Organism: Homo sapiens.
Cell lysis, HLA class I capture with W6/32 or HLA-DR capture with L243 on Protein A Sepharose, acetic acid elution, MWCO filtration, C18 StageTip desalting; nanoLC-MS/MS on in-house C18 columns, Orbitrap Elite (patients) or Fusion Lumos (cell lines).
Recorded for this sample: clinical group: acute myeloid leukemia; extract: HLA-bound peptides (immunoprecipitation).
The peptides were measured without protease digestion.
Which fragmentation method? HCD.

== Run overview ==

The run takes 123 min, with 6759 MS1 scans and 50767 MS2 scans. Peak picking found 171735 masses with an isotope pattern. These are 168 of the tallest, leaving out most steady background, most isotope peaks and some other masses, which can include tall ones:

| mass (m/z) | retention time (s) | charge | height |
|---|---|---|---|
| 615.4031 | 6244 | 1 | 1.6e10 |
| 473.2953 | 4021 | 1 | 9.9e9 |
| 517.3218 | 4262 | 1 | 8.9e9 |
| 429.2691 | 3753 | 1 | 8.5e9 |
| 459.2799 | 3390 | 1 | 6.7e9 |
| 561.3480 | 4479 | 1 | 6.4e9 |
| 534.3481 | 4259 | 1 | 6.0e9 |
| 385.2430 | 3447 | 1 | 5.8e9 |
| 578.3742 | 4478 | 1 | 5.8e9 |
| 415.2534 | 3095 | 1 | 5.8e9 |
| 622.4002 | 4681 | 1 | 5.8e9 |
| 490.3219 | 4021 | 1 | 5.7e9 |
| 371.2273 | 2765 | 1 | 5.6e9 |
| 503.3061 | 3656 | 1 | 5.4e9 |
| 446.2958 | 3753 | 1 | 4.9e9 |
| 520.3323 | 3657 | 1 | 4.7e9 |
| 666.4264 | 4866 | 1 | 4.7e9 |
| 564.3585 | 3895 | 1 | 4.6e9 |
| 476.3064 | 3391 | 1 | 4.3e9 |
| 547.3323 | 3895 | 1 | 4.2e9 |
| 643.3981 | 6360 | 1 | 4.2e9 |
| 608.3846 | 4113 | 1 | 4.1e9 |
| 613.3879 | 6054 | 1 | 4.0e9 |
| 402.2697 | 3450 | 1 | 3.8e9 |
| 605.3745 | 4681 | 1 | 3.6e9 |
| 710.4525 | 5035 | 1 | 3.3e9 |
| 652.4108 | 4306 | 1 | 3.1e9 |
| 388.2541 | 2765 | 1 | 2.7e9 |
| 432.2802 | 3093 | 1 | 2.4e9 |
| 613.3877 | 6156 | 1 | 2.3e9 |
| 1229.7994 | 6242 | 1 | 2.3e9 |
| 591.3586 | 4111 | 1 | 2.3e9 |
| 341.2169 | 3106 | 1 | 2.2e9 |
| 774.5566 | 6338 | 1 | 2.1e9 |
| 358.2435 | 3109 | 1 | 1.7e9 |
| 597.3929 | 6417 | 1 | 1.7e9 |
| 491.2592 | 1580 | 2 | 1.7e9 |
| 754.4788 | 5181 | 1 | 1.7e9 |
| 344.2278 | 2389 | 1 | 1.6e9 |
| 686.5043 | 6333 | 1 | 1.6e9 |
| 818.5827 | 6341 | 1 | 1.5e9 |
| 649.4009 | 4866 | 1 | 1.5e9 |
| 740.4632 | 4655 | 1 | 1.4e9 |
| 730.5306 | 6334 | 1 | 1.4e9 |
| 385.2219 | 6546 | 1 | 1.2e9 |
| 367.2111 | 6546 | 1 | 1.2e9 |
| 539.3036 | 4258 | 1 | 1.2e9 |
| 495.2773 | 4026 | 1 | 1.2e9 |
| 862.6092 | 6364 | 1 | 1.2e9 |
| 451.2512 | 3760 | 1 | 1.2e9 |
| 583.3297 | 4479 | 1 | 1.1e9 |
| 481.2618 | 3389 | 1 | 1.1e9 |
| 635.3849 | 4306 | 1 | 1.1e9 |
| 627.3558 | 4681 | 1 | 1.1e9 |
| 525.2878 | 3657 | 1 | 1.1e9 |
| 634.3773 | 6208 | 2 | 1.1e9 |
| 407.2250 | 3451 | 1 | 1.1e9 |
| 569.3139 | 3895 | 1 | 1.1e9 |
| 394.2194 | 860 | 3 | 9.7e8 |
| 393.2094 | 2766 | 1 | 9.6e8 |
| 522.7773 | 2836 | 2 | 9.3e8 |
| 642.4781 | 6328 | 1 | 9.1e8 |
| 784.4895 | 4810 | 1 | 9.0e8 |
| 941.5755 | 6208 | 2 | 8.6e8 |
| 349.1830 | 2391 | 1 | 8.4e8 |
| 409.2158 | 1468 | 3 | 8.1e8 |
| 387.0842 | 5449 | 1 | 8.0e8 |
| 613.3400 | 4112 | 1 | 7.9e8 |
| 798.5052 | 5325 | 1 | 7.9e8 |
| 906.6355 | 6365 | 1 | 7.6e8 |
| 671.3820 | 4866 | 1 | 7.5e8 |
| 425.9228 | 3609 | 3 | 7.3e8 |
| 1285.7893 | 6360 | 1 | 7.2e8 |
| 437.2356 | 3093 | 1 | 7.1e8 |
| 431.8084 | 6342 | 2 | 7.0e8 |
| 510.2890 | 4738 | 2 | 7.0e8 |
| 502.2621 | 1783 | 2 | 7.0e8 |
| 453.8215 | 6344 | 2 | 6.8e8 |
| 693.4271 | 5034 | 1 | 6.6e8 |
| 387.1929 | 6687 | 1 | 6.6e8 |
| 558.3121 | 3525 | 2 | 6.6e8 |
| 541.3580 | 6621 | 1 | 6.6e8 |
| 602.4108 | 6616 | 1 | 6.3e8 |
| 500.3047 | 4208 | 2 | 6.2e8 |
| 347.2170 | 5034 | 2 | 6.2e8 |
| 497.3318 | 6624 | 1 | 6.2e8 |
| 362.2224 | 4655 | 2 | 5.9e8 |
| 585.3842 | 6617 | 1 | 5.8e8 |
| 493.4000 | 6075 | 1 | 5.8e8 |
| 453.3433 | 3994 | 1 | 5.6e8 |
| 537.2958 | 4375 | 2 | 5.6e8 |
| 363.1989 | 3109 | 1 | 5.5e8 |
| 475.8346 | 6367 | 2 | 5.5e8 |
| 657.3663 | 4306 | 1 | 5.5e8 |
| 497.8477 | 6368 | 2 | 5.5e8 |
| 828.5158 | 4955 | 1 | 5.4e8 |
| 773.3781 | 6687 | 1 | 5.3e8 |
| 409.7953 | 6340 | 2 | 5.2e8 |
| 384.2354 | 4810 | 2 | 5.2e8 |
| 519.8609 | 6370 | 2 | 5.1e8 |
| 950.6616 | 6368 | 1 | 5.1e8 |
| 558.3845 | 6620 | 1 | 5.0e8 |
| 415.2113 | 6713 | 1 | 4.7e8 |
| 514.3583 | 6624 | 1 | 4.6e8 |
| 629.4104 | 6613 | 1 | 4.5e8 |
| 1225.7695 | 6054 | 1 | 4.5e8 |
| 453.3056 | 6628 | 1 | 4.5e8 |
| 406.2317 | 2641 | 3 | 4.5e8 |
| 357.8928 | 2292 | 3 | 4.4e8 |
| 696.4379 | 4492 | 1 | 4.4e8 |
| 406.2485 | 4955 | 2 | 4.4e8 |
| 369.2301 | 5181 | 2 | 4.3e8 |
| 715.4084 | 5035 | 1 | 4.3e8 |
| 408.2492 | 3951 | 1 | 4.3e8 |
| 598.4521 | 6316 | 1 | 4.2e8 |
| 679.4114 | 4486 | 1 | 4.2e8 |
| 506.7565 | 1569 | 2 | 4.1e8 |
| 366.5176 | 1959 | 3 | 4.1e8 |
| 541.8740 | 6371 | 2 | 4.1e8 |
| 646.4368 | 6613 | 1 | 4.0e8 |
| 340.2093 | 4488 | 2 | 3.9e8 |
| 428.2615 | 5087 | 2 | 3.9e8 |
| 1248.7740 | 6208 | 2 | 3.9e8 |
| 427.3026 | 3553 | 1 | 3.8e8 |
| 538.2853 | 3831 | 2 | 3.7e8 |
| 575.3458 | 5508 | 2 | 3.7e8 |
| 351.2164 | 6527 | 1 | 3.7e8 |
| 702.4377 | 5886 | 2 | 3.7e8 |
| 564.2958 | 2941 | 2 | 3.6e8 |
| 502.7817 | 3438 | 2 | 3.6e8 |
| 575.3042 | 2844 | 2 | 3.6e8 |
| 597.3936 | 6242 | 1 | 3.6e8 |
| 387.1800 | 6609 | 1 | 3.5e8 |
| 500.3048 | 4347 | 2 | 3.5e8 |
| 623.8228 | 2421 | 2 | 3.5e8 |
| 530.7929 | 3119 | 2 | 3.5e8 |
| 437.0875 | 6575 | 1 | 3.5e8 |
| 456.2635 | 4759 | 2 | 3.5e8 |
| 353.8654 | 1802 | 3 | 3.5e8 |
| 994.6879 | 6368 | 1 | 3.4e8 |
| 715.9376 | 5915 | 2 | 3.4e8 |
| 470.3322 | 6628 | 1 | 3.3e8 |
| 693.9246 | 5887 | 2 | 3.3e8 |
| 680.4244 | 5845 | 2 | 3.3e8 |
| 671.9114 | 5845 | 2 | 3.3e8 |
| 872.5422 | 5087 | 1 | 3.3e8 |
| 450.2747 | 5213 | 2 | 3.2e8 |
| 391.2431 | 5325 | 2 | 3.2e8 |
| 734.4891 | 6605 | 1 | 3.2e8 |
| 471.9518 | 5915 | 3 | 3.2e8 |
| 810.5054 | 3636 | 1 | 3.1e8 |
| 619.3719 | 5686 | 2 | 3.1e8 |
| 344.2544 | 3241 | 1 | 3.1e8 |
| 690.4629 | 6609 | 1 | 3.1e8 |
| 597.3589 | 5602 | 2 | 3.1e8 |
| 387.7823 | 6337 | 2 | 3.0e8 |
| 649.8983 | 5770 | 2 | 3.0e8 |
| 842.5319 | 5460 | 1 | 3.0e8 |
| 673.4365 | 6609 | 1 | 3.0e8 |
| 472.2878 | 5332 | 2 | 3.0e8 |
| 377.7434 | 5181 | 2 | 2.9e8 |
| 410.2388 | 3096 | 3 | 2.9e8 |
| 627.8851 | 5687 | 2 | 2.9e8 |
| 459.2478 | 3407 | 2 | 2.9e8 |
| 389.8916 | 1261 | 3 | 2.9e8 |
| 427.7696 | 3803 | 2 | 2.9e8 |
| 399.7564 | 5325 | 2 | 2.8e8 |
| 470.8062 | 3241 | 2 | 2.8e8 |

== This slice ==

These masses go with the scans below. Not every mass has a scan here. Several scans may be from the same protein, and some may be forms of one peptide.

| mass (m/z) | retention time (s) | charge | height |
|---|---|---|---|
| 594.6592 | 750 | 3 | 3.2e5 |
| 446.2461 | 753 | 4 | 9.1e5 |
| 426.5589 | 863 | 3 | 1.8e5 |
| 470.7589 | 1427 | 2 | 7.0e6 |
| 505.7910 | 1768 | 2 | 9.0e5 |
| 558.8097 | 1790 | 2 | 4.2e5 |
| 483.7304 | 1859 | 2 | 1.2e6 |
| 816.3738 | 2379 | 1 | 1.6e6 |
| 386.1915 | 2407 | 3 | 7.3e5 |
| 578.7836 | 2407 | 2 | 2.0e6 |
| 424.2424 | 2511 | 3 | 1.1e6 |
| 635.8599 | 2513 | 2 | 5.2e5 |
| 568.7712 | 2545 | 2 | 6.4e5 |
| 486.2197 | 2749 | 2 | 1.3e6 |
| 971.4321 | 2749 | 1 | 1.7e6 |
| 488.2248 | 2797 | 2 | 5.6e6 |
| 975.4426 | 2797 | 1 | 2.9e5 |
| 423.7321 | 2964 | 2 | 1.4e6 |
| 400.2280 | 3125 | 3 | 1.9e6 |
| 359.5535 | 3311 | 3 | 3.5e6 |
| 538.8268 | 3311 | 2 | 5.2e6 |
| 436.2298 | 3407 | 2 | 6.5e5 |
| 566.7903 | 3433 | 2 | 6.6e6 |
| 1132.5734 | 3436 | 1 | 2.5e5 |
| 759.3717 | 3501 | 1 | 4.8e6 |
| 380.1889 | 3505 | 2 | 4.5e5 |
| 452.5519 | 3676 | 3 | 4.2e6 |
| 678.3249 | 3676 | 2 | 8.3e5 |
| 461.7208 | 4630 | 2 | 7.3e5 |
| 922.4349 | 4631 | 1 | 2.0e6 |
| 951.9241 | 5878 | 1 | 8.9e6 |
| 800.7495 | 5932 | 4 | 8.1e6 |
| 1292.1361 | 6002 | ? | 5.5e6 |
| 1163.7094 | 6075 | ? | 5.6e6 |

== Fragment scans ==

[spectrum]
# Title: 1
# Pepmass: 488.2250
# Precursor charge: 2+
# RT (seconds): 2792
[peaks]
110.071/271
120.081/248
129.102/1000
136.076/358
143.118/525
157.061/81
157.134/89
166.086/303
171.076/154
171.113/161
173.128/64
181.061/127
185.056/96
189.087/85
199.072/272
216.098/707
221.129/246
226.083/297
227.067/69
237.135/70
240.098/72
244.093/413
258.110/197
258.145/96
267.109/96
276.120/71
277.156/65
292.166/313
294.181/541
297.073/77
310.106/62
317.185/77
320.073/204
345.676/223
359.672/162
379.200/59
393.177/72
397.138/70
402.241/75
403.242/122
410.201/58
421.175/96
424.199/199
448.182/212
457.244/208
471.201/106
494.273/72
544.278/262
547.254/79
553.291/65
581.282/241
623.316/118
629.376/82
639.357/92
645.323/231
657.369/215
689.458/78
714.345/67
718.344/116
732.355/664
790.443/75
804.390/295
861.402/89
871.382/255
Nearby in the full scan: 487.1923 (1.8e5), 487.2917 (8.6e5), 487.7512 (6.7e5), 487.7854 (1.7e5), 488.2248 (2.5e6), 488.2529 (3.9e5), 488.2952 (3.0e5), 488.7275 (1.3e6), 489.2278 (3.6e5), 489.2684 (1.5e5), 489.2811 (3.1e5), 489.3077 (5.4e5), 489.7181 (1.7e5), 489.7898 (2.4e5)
Marked peaks:
imm F	120.081
imm Y	136.076
y1	166.086
a2	216.098
b2-H2O	226.083
b2-NH3	227.067
b2	244.093
internal STS-H2O	258.110
internal STS	276.120
y2-NH3	277.156
y2	294.181
internal SYK	379.200
y3	457.244
y4	544.278
y5	645.323
y6-H2O	714.345
y6	732.355
y7	861.402
Likeliest peptide: NESTSYKF
Posterior probability: 99%
Other candidates: nothing close
From: Fibronectin type-III domain-containing protein 3A (FNDC3A, Q9Y2H6)

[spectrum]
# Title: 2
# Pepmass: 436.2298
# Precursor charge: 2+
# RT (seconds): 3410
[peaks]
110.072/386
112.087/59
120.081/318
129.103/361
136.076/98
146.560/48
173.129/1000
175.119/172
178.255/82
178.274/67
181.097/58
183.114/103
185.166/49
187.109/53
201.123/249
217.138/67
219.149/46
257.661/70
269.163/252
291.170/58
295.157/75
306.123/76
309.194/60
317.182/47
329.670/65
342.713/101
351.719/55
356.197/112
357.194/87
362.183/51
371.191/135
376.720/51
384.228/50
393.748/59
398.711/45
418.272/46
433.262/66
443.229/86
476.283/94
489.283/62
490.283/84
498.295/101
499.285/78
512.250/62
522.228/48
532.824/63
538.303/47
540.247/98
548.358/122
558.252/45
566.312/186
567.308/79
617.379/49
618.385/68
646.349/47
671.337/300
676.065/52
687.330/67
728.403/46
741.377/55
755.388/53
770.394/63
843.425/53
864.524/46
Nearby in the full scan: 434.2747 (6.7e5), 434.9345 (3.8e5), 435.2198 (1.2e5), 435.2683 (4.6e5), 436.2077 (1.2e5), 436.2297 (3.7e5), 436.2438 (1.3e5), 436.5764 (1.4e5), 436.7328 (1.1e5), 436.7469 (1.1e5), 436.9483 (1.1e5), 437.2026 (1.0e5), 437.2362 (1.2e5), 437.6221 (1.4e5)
Marked peaks:
imm H	110.072
a2	173.129
b2-H2O	183.114
b2	201.123
y2	269.163
y3	356.197
y4	443.229
y5-H2O	538.303
y6	671.337
y7	770.394
Likeliest peptide: TVDLSSHL
Posterior probability: 85%
Other candidates: other (15%)
From: Dolichyl-diphosphooligosaccharide--protein glycosyltransferase subunit 1 (RPN1, P04843)

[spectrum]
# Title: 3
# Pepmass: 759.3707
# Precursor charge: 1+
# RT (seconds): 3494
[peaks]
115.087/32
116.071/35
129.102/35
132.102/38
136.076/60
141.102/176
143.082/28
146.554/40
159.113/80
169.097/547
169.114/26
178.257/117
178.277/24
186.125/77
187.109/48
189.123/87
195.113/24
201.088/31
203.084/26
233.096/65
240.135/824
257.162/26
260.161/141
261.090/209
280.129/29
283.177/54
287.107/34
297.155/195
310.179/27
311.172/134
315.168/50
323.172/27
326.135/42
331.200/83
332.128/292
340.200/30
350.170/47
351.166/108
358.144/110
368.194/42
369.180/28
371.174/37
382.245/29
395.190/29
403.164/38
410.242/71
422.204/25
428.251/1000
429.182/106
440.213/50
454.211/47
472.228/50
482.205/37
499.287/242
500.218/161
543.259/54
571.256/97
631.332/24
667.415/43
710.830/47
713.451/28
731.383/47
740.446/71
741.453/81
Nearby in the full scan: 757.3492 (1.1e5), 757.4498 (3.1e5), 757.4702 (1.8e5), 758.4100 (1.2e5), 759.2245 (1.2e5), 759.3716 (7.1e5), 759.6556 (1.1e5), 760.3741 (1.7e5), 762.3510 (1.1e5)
Marked peaks:
y1	132.102
y2	189.123
a2	233.096
internal APA	240.135
y3	260.161
b2	261.090
internal PAAG	297.155
internal APAA	311.172
y4	331.200
b3	332.128
internal EAPA	369.180
y5	428.251
b4	429.182
b5-H2O	482.205
y6	499.287
b5	500.218
a6	543.259
b6	571.256
Likeliest peptide: MEAPAAGL
Posterior probability: 99%
Other candidates: nothing close
From: Dolichyl-diphosphooligosaccharide--protein glycosyltransferase subunit 1 (RPN1, P04843)

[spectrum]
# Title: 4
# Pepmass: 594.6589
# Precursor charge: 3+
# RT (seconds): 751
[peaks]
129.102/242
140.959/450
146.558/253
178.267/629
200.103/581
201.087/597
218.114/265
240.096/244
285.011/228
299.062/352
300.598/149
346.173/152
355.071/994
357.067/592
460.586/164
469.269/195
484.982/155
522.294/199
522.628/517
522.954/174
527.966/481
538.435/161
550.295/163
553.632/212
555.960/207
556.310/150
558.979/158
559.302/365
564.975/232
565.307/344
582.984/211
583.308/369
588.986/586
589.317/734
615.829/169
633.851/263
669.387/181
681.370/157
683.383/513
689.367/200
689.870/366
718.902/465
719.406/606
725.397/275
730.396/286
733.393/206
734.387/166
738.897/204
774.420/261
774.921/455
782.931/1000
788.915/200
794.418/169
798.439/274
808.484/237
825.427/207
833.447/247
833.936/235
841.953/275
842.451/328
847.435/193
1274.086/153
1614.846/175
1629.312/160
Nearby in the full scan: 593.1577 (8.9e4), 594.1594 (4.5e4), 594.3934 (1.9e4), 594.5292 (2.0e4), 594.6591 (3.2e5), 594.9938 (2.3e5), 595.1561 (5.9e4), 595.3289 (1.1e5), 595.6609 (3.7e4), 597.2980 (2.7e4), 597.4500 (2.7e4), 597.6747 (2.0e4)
Marked peaks:
y2-H2O	200.103
y2-NH3	201.087
y2	218.114
y3	346.173
b8^2+	469.269
p-NH3^3+	588.986
p-NH3^3+ 13C	589.317
b11^2+	633.851
b12^2+	683.383
b13^2+	718.902
b13^2+ 13C	719.406
y13^2+	734.387
b14-NH3^2+	774.420
b14-NH3^2+ 13C	774.921
b14^2+	782.931
y14^2+	798.439
b7	808.484
y15-NH3^2+	833.447
y15^2+	841.953
y15^2+ 13C	842.451
Likeliest peptide: VSKLRSHENKSVAQQA
Posterior probability: 99%
Other candidates: nothing close
From: Rap1 GTPase-GDP dissociation stimulator 1 (RAP1GDS1, P52306)

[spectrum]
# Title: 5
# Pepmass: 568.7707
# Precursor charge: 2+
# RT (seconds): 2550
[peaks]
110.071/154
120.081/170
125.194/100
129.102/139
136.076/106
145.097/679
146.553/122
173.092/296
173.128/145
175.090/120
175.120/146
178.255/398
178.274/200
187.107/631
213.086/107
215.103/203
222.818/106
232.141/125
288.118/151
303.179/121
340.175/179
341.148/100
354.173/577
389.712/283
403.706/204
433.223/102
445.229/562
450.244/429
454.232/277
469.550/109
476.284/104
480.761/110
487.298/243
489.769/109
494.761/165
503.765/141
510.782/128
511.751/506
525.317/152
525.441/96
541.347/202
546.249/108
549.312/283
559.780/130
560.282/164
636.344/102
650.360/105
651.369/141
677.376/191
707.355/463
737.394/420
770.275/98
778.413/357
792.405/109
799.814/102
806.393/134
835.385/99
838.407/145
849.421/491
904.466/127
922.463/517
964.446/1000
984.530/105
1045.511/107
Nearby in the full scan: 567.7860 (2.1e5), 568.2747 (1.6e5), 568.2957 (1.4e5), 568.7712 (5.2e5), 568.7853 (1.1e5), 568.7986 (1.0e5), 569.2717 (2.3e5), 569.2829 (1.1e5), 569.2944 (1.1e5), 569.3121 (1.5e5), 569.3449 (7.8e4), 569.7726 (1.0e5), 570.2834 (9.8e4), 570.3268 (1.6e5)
Marked peaks:
imm F	120.081
a2	145.097
b2	173.092
y1	175.120
y2	232.141
b3	288.118
y3	303.179
y4-NH3	433.223
y4	450.244
y5	549.312
y6	677.376
y7	792.405
y8	849.421
y9	964.446
Likeliest peptide: TADGDQVFAGR
Posterior probability: 99%
Other candidates: nothing close
From: Structural maintenance of chromosomes protein 6 (SMC6, Q96SB8)

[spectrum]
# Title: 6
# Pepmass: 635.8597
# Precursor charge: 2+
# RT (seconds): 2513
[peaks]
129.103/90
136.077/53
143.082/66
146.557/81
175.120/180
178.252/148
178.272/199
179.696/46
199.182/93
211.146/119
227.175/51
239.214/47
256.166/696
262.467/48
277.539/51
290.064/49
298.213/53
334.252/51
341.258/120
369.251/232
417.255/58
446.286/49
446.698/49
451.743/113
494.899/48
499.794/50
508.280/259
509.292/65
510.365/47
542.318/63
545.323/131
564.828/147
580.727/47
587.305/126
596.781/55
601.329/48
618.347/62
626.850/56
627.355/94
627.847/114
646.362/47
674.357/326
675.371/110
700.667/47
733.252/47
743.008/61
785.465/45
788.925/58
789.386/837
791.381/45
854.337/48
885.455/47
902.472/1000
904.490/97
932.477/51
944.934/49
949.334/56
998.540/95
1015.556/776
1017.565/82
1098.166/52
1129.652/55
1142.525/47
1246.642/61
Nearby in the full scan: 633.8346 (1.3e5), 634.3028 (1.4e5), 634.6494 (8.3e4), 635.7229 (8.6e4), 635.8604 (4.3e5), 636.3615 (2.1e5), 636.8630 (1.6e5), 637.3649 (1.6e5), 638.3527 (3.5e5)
Marked peaks:
b2	143.082
y1	175.120
internal IL-CO	199.182
internal IL	227.175
b3	256.166
internal AIL	298.213
a4	341.258
b4	369.251
y3	417.255
y7^2+	451.743
y8^2+	508.280
y4	545.323
y9^2+	564.828
p-H2O^2+	626.850
p-NH3^2+	627.355
y5	674.357
y6	789.386
y7-NH3	885.455
y7	902.472
y8-NH3	998.540
y8	1015.556
Likeliest peptide: AAILLDEQNKR
Posterior probability: 99%
Other candidates: nothing close
From: Zinc finger matrin-type protein 5 (ZMAT5, Q9UDW3)

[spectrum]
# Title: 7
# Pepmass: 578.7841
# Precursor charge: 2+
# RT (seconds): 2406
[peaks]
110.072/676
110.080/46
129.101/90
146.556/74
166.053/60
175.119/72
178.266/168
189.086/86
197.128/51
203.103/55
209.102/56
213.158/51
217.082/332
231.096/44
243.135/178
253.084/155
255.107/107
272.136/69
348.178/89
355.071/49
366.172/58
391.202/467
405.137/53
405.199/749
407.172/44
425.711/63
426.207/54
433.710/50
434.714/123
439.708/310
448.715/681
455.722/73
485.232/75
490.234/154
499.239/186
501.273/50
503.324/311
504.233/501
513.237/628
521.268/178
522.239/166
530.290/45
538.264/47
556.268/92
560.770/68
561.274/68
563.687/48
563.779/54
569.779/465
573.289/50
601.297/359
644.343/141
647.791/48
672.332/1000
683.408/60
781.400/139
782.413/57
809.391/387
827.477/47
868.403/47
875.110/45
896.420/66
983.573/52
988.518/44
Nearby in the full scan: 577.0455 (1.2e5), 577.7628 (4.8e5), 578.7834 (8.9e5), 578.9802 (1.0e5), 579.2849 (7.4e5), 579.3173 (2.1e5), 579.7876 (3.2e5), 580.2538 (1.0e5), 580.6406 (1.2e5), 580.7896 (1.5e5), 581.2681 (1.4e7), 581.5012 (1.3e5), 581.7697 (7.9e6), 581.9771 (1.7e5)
Marked peaks:
imm H	110.072
internal SE-CO	189.086
internal AH	209.102
internal SE	217.082
y2-H2O	243.135
b2-NH3	255.107
b2	272.136
y3	348.178
b7^2+	405.199
b8-H2O^2+	439.708
b8^2+	448.715
y4	485.232
b9-H2O^2+	504.233
b9^2+	513.237
y9^2+	521.268
y5-H2O	538.264
y5	556.268
p-H2O^2+	569.779
b5	601.297
b6	672.332
a7	781.400
b7	809.391
b8	896.420
Likeliest peptide: DRISEAHSEL
Posterior probability: 99%
Other candidates: nothing close
From: E3 ubiquitin-protein ligase TRIM23 (TRIM23, P36406)

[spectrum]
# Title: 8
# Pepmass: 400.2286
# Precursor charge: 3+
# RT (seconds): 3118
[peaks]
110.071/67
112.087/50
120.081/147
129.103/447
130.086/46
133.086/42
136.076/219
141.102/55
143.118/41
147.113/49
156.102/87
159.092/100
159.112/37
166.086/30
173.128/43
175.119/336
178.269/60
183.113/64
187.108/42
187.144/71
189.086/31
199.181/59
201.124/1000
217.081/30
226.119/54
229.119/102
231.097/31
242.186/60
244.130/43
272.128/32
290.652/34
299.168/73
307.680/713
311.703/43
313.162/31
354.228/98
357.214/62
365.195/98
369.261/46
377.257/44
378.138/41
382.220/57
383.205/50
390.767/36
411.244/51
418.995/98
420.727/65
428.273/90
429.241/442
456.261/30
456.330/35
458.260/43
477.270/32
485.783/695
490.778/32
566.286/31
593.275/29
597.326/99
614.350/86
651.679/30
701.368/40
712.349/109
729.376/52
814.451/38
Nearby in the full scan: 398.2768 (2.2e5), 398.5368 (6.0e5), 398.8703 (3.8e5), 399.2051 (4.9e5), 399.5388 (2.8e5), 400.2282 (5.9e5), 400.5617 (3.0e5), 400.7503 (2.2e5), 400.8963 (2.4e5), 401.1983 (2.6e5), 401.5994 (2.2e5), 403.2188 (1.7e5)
Marked peaks:
imm R-NH3	112.087
imm W	159.092
y1	175.119
a2	201.124
b2	229.119
internal IK	242.186
internal KD	244.130
y4-NH3^2+	299.168
y4^2+	307.680
internal IKD	357.214
y5^2+	365.195
y3-NH3	411.244
y6-NH3^2+	420.727
y3	428.273
y6^2+	429.241
y7-NH3^2+	477.270
y7^2+	485.783
y4-NH3	597.326
y4	614.350
y5-NH3	712.349
y5	729.376
Likeliest peptide: DIIKDWPRR
Posterior probability: 99%
Other candidates: nothing close
From: Treslin (TICRR, Q7Z2Z1)

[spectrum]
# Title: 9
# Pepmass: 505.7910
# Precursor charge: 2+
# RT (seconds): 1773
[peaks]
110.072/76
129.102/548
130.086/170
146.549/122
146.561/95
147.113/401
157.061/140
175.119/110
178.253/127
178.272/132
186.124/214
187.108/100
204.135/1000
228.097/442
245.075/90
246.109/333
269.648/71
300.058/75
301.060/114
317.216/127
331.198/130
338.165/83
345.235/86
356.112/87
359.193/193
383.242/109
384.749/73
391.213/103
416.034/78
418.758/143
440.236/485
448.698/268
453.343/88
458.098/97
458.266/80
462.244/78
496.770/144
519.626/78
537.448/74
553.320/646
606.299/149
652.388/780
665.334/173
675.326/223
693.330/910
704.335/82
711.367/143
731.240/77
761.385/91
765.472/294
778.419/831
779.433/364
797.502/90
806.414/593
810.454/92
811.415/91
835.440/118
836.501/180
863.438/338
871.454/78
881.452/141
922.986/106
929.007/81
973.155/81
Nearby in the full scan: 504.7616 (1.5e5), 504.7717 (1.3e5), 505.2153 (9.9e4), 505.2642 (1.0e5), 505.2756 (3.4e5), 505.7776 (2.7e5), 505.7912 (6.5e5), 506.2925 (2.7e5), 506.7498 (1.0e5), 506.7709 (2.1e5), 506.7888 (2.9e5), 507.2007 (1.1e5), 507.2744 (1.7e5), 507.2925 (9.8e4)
Marked peaks:
imm H	110.072
b2-H2O	157.061
y1	175.119
b3-H2O	228.097
b3	246.109
a4	331.198
b4	359.193
y6^2+	383.242
y7^2+	418.758
y3	440.236
y4	553.320
y5	652.388
y6	765.472
Likeliest peptide: SSALVIHQR
Posterior probability: 99%
Other candidates: nothing close
From: Zinc finger protein with KRAB and SCAN domains 3 (ZKSCAN3, Q9BRR0) (or a close relative)

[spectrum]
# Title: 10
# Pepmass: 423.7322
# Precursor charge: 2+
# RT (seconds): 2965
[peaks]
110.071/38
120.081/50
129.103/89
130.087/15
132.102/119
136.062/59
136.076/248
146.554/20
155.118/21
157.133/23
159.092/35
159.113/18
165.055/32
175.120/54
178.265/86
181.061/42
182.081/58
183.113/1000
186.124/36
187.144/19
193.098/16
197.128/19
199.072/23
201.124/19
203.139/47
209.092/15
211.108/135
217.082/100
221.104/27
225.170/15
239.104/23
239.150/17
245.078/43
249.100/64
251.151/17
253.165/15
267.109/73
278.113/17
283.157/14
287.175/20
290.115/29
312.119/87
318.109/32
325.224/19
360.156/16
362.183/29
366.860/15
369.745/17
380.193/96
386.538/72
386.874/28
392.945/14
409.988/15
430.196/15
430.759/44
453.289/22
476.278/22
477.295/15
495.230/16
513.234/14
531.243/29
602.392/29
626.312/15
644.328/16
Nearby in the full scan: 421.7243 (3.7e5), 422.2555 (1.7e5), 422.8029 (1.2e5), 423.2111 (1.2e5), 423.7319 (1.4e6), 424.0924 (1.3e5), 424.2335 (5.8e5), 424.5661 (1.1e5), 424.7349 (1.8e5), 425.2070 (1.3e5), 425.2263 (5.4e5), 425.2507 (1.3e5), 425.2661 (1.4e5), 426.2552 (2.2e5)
Marked peaks:
y1	132.102
y2	203.139
a2	217.082
b2	245.078
b4	430.196
b5-H2O	513.234
b5	531.243
y6	602.392
b6-H2O	626.312
b6	644.328
Likeliest peptide: DEGKTIAI
Posterior probability: 85%
Other candidates: LSNDTIAI (5%)
From: Eukaryotic peptide chain release factor GTP-binding subunit ERF3A (GSPT1, P15170) (or a close relative)

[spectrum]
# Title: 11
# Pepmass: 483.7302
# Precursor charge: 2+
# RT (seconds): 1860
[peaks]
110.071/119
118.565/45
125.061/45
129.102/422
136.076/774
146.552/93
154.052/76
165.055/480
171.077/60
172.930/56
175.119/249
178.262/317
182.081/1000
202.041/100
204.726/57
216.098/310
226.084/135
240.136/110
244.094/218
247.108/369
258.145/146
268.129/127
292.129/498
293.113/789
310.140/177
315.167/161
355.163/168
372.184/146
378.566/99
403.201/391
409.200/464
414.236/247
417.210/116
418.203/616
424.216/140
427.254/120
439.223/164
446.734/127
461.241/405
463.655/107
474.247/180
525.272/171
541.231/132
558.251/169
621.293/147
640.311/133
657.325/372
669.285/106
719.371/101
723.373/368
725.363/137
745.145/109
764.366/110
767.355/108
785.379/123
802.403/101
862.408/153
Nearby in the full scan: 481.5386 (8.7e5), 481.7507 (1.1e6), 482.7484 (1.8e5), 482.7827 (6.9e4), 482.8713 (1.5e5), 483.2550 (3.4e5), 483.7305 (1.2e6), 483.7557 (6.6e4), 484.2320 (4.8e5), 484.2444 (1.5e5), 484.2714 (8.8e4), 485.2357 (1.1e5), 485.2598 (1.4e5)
Marked peaks:
imm Y	136.076
y1	182.081
a2	216.098
b2-H2O	226.084
internal EK-H2O	240.136
b2	244.094
internal EK	258.145
y2-H2O	292.129
y2-NH3	293.113
y2	310.140
internal KEG	315.167
b3-NH3	355.163
b3	372.184
internal KEGV	414.236
y7-NH3^2+	418.203
b5-NH3	541.231
b5	558.251
b6	657.325
y6	723.373
b7-H2O	767.355
b7	785.379
Likeliest peptide: NEKEGVQY
Posterior probability: 99%
Other candidates: nothing close
From: Serine incorporator 3 (SERINC3, Q13530)

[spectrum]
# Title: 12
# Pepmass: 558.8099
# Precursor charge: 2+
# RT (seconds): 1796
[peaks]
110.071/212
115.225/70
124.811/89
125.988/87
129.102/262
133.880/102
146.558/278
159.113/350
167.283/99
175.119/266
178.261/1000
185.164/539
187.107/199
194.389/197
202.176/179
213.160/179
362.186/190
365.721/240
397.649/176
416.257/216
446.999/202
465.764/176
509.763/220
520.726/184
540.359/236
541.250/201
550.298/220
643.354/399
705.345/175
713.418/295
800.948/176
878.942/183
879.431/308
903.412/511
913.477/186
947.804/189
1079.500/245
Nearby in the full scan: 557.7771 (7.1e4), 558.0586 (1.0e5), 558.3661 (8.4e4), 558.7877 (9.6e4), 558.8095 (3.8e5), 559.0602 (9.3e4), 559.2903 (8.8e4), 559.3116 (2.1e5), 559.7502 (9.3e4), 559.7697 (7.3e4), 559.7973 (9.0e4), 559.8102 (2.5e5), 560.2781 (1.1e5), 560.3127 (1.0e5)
Marked peaks: none
Likeliest peptide: no reliable match

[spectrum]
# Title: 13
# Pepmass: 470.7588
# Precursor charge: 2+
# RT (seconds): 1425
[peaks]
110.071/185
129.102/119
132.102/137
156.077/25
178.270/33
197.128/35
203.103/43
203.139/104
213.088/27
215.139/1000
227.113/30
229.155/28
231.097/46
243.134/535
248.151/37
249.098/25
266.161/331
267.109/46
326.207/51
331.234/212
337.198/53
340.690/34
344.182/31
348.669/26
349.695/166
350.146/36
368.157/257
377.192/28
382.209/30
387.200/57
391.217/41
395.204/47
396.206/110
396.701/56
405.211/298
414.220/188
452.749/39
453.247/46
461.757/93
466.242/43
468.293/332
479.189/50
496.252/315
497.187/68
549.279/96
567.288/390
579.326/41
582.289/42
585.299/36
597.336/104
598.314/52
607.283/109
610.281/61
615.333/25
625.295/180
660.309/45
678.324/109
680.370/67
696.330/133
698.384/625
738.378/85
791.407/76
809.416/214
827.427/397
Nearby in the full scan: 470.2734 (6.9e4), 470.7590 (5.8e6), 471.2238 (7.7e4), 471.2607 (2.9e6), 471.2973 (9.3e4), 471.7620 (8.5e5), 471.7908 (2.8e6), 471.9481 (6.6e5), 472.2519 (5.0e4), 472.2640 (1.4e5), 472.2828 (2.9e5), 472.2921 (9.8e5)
Marked peaks:
imm H	110.071
y1	132.102
internal ET-CO	203.103
y2	203.139
internal ET-H2O	213.088
a2	215.139
internal ET	231.097
b2	243.134
internal EH-H2O	249.098
internal HK	266.161
internal EH	267.109
y3	331.234
internal HKA	337.198
y6-H2O^2+	340.690
b3	344.182
y6^2+	349.695
internal TEH-H2O	350.146
internal TEH	368.157
internal EHK-H2O	377.192
internal EHK	395.204
b7-H2O^2+	396.206
b7-NH3^2+	396.701
b7^2+	405.211
y7^2+	414.220
p-H2O^2+	461.757
internal EHKA	466.242
y4	468.293
internal TEHK	496.252
y5-H2O	579.326
a5	582.289
y5	597.336
b5	610.281
y6-H2O	680.370
y6	698.384
b6	738.378
b7-H2O	791.407
b7	809.416
y7	827.427
Likeliest peptide: LETEHKAL
Posterior probability: 99%
Other candidates: nothing close
From: Dolichyl-diphosphooligosaccharide--protein glycosyltransferase subunit 1 (RPN1, P04843)

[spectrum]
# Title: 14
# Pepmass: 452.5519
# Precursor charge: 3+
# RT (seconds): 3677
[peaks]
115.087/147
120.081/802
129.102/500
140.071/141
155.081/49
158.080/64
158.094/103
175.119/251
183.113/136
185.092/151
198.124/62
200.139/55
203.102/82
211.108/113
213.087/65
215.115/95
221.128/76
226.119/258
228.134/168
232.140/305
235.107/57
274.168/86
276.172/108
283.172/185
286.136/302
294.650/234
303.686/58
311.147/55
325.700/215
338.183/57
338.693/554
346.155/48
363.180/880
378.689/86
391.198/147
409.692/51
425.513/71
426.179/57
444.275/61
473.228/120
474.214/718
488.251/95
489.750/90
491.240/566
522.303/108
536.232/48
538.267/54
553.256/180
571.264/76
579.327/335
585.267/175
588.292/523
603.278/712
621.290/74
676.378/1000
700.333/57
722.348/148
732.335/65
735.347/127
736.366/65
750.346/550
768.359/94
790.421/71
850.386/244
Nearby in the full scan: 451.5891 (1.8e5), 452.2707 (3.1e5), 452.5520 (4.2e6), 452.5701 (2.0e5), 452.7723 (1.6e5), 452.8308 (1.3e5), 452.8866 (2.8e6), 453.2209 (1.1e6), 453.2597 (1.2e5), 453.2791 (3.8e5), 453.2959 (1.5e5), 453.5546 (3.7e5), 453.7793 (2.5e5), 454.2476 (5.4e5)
Marked peaks:
imm F	120.081
y1-NH3	158.094
y1	175.119
internal PQ-CO	198.124
a2	203.102
b2-H2O	213.087
y2-NH3	215.115
internal PQ	226.119
y2	232.140
internal FK	276.172
y5-NH3^2+	286.136
y5^2+	294.650
b5^2+	311.147
y3-NH3	346.155
y3	363.180
internal FKD	391.198
y4-H2O	473.228
y4-NH3	474.214
b4-H2O	488.251
y8^2+	489.750
y4	491.240
internal FKDF	538.267
y5-NH3	571.264
y5	588.292
b5-H2O	603.278
b5	621.290
b6-H2O	750.346
b6	768.359
y7	850.386
Likeliest peptide: ETFKDFPQMGR
Posterior probability: 99%
Other candidates: nothing close
From: Eukaryotic peptide chain release factor GTP-binding subunit ERF3A (GSPT1, P15170) (or a close relative)

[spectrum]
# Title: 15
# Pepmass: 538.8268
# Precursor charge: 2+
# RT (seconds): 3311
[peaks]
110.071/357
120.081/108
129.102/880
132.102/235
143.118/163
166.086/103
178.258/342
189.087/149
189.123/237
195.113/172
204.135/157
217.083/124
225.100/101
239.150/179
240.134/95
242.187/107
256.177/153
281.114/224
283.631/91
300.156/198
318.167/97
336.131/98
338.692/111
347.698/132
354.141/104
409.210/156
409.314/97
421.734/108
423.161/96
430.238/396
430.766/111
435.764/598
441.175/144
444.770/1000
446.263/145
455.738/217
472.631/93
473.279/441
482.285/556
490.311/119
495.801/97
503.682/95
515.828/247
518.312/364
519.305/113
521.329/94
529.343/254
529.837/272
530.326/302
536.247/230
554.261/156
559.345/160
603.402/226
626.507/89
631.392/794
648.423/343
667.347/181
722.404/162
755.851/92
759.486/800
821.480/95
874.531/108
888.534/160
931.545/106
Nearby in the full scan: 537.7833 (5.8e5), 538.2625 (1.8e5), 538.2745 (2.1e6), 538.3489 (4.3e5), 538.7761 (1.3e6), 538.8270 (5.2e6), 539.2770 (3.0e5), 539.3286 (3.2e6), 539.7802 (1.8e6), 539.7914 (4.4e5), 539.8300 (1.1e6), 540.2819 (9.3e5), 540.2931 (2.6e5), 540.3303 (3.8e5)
Marked peaks:
y1	132.102
y2	189.123
b2-NH3	239.150
b2	256.177
y3-H2O	300.156
y3	318.167
b7-H2O^2+	435.764
b7^2+	444.770
y4	446.263
b8^2+	473.279
a4	490.311
b4	518.312
y5	559.345
a5	603.402
b5	631.392
b6	759.486
y7	821.480
b7	888.534
Likeliest peptide: VRYVLKEGL
Posterior probability: 99%
Other candidates: nothing close
From: 1-acyl-sn-glycerol-3-phosphate acyltransferase epsilon (AGPAT5, Q9NUQ2)
Probably mixed in: SEHSIIKDF (2+), giving y1 166.086, b2 217.083, y2 281.114, b3 354.141, y3 409.210, b4 441.175, b5 554.261

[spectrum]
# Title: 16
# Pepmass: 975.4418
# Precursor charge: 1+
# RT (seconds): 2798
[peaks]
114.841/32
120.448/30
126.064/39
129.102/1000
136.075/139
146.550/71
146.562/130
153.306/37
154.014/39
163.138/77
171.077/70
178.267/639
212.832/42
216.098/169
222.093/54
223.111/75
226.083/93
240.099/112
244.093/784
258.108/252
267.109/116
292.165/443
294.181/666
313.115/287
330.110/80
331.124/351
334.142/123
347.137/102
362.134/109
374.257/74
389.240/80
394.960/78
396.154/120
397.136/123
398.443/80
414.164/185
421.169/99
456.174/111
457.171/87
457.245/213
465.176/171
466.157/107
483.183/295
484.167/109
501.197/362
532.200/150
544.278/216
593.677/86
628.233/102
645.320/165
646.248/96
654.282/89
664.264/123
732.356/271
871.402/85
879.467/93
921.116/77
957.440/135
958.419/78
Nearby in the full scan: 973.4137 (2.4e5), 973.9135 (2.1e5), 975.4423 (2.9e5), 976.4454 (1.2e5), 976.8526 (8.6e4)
Same neutral mass as scan 1, at another charge and at about the same time. Shared peaks include scan 1's b2, y2, y3, y4, y5 and y6.
Marked peaks:
imm Y	136.075
a2	216.098
b2	244.093
y2	294.181
b3	331.124
b4-H2O	414.164
y3	457.245
b5-H2O	501.197
y4	544.278
y5	645.320
y6	732.356
p-H2O	957.440
p-NH3	958.419
Likeliest peptide: NESTSYKF
Posterior probability: 99%
Other candidates: nothing close
From: Fibronectin type-III domain-containing protein 3A (FNDC3A, Q9Y2H6)

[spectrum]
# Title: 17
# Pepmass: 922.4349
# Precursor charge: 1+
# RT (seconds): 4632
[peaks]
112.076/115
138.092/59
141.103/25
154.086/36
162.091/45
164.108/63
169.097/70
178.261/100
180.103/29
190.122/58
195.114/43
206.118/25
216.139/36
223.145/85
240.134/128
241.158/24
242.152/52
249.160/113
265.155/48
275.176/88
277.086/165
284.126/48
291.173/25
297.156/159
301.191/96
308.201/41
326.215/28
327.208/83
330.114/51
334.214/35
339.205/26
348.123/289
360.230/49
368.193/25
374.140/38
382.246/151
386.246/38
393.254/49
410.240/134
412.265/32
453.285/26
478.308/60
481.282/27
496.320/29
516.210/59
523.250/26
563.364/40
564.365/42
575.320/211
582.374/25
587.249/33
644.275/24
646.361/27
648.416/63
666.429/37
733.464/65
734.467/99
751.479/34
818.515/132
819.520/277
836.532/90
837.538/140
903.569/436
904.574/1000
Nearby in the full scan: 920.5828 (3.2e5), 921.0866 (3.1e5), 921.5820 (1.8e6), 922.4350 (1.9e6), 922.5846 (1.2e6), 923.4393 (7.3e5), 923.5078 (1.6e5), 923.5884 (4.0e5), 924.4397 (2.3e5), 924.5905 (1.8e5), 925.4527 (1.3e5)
Marked peaks:
b2	277.086
b3-CH4SO	284.126
b3	348.123
b5	516.210
b6-CH4SO	523.250
y6	575.320
b6	587.249
b7	644.275
y7	646.361
Likeliest peptide: M(ox)EAPAAGLF
Posterior probability: 90%
Other candidates: nothing close
From: Dolichyl-diphosphooligosaccharide--protein glycosyltransferase subunit 1 (RPN1, P04843)

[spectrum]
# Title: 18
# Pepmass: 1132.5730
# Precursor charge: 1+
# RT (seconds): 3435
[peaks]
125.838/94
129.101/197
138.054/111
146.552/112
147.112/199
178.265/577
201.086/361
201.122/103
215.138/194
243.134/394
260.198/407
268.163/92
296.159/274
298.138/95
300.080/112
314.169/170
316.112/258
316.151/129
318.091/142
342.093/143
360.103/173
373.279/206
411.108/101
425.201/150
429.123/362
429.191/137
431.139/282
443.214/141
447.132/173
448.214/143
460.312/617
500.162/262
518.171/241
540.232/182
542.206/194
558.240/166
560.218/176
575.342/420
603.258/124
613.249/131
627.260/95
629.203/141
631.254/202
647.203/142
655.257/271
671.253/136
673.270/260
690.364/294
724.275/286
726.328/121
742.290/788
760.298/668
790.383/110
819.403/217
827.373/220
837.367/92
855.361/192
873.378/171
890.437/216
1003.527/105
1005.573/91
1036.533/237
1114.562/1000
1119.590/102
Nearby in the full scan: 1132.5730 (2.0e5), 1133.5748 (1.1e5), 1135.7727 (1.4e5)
Marked peaks:
y1-H2O	129.101
y1	147.112
internal AE	201.086
internal SI	201.122
a2	215.138
b2	243.134
y2	260.198
internal DSI-H2O	298.138
internal DDS-H2O	300.080
b3	314.169
internal AED	316.112
internal DSI	316.151
internal DDS	318.091
internal EDD-H2O	342.093
internal EDD	360.103
y3	373.279
internal AEDD	431.139
b4	443.214
internal EDDS	447.132
y4	460.312
b5-H2O	540.232
b5	558.240
y5	575.342
b6-H2O	655.257
b6	673.270
y6	690.364
b7-H2O	742.290
b7	760.298
y7	819.403
b8-H2O	855.361
b8	873.378
y8	890.437
y9	1003.527
p-H2O	1114.562
Likeliest peptide: ELAEDDSILK
Posterior probability: 99%
Other candidates: nothing close
From: ATP synthase F(0) complex subunit e, mitochondrial (ATP5ME, P56385)

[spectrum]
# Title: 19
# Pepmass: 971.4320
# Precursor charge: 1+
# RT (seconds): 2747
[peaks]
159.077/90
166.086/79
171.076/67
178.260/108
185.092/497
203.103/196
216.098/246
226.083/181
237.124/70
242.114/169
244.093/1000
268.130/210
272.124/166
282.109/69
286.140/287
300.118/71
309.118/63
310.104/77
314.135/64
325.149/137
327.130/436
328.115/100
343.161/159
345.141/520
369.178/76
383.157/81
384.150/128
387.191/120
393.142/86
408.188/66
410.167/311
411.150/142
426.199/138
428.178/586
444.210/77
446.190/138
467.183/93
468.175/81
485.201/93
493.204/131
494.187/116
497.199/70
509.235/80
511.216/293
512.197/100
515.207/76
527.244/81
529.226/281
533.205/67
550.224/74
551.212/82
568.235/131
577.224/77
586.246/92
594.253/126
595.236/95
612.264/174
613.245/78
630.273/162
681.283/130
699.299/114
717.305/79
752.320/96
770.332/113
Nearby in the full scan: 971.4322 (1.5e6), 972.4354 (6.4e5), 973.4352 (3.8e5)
Marked peaks:
y1	166.086
a2	216.098
y2	237.124
b2	244.093
b3	345.141
b4-H2O	428.178
b4	446.190
b5-H2O	529.226
b6-H2O	630.273
b7-H2O	717.305
Likeliest peptide: NETTTTSAF
Posterior probability: 99%
Other candidates: nothing close
From: PIN2/TERF1-interacting telomerase inhibitor 1 (PINX1, Q96BK5)

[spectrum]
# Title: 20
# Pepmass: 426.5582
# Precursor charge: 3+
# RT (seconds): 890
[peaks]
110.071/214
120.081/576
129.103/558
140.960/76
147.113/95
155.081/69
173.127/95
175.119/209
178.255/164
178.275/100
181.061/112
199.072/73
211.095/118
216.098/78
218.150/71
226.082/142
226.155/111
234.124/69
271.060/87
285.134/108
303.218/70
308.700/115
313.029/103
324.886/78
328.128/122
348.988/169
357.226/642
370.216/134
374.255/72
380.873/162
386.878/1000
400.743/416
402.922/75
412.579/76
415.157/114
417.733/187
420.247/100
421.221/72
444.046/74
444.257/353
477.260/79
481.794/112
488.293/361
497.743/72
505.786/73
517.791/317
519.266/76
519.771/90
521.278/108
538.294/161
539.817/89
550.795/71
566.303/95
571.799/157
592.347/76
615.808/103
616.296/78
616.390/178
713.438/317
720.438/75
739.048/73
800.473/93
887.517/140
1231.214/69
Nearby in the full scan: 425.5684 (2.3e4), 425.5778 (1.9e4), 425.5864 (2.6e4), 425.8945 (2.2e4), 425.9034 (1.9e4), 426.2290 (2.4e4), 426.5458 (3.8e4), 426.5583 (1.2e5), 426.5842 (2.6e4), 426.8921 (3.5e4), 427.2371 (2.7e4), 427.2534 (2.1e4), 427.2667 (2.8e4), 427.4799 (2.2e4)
Marked peaks:
imm F	120.081
y1	175.119
a2	216.098
b2-H2O	226.082
internal PK	226.155
y2	303.218
y5^2+	308.700
y6^2+	357.226
y3	374.255
y7^2+	400.743
y8^2+	444.257
y4	488.293
y9^2+	517.791
y10-NH3^2+	566.303
y5	616.390
y6	713.438
y7	800.473
y8	887.517
Likeliest peptide: ENFSSPKNAKR
Posterior probability: 99%
Other candidates: nothing close
From: Structural maintenance of chromosomes protein 6 (SMC6, Q96SB8)

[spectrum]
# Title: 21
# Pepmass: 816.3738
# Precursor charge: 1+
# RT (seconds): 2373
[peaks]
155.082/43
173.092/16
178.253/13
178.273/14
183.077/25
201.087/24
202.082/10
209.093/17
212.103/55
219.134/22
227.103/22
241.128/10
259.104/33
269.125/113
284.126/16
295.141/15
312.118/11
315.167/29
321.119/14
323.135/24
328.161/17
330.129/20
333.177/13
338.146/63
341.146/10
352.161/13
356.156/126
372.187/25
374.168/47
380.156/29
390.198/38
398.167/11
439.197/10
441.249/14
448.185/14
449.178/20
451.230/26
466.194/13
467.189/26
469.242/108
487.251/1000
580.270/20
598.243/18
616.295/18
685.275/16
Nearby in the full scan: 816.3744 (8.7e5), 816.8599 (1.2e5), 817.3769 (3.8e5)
Marked peaks:
internal PG	155.082
a2	173.092
b2	201.087
internal GGS	202.082
internal EP-H2O	209.093
internal PGG	212.103
y2	219.134
internal EP	227.103
internal GGGS	259.104
internal PGGG	269.125
internal EPG	284.126
y4-H2O	315.167
b3	330.129
y4	333.177
internal EPGG	341.146
internal PGGGS	356.156
y5-H2O	372.187
y5	390.198
b5-H2O	466.194
y6-H2O	469.242
y6	487.251
b7	598.243
y7	616.295
b8	685.275
Likeliest peptide: EAEPGGGSL
Posterior probability: 99%
Other candidates: nothing close
From: Eukaryotic peptide chain release factor GTP-binding subunit ERF3A (GSPT1, P15170)

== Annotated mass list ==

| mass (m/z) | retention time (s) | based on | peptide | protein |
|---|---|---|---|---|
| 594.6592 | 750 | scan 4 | VSKLRSHENKSVAQQA | RAP1GDS1 |
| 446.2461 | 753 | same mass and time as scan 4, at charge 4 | VSKLRSHENKSVAQQA | RAP1GDS1 |
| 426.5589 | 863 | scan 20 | ENFSSPKNAKR | SMC6 |
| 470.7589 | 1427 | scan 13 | LETEHKAL | RPN1 |
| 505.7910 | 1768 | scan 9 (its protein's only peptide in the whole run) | SSALVIHQR | ZKSCAN3 (or a close relative) (rests on one peptide) |
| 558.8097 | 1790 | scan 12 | unlabelled | - |
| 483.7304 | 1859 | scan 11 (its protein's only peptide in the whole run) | NEKEGVQY | SERINC3 (rests on one peptide) |
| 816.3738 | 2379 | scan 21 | EAEPGGGSL | GSPT1 |
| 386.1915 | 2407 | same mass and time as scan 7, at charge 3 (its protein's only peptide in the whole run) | DRISEAHSEL | TRIM23 (rests on one peptide) |
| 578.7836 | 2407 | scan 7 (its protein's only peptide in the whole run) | DRISEAHSEL | TRIM23 (rests on one peptide) |
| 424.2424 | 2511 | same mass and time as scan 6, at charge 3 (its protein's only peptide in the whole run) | AAILLDEQNKR | ZMAT5 (rests on one peptide) |
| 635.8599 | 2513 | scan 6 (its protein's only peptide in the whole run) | AAILLDEQNKR | ZMAT5 (rests on one peptide) |
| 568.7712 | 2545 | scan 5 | TADGDQVFAGR | SMC6 |
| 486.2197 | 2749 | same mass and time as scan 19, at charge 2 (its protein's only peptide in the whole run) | NETTTTSAF | PINX1 (rests on one peptide) |
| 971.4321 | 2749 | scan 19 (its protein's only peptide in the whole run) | NETTTTSAF | PINX1 (rests on one peptide) |
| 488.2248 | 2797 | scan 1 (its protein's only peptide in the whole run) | NESTSYKF | FNDC3A (rests on one peptide) |
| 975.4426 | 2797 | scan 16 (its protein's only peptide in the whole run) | NESTSYKF | FNDC3A (rests on one peptide) |
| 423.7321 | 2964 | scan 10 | DEGKTIAI | GSPT1 (or a close relative) |
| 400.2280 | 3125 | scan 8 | DIIKDWPRR | TICRR |
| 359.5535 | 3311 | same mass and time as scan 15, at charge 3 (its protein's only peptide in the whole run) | VRYVLKEGL | AGPAT5 (rests on one peptide) |
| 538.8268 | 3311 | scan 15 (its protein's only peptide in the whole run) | VRYVLKEGL | AGPAT5 (rests on one peptide) |
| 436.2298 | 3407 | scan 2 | TVDLSSHL | RPN1 |
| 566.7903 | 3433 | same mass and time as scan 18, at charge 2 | ELAEDDSILK | ATP5ME |
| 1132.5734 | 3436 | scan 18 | ELAEDDSILK | ATP5ME |
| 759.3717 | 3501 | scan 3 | MEAPAAGL | RPN1 |
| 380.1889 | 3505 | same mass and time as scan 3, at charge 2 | MEAPAAGL | RPN1 |
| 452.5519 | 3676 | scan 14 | ETFKDFPQMGR | GSPT1 (or a close relative) |
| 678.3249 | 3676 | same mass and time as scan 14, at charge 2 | ETFKDFPQMGR | GSPT1 (or a close relative) |
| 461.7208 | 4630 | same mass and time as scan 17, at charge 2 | M(ox)EAPAAGLF | RPN1 |
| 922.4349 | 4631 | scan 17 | M(ox)EAPAAGLF | RPN1 |
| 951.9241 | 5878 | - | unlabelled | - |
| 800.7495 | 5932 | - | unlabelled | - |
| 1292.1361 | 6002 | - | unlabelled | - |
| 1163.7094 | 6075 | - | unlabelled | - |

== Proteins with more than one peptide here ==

- Scans 2, 3, 13 and 17: 4 peptides of Dolichyl-diphosphooligosaccharide--protein glycosyltransferase subunit 1 (RPN1, P04843). These scans cover residues 1-9, 39-46 and 519-526 of its 607 residues.
- Scans 5 and 20: 2 peptides of Structural maintenance of chromosomes protein 6 (SMC6, Q96SB8). These scans cover residues 7-17 and 638-648 of its 1091 residues.
- Scans 10, 14 and 21: 3 peptides of Eukaryotic peptide chain release factor GTP-binding subunit ERF3A (GSPT1, P15170). These scans cover residues 29-37, 466-476 and 481-488 of its 499 residues. 2 of the peptides could also come from a close relative.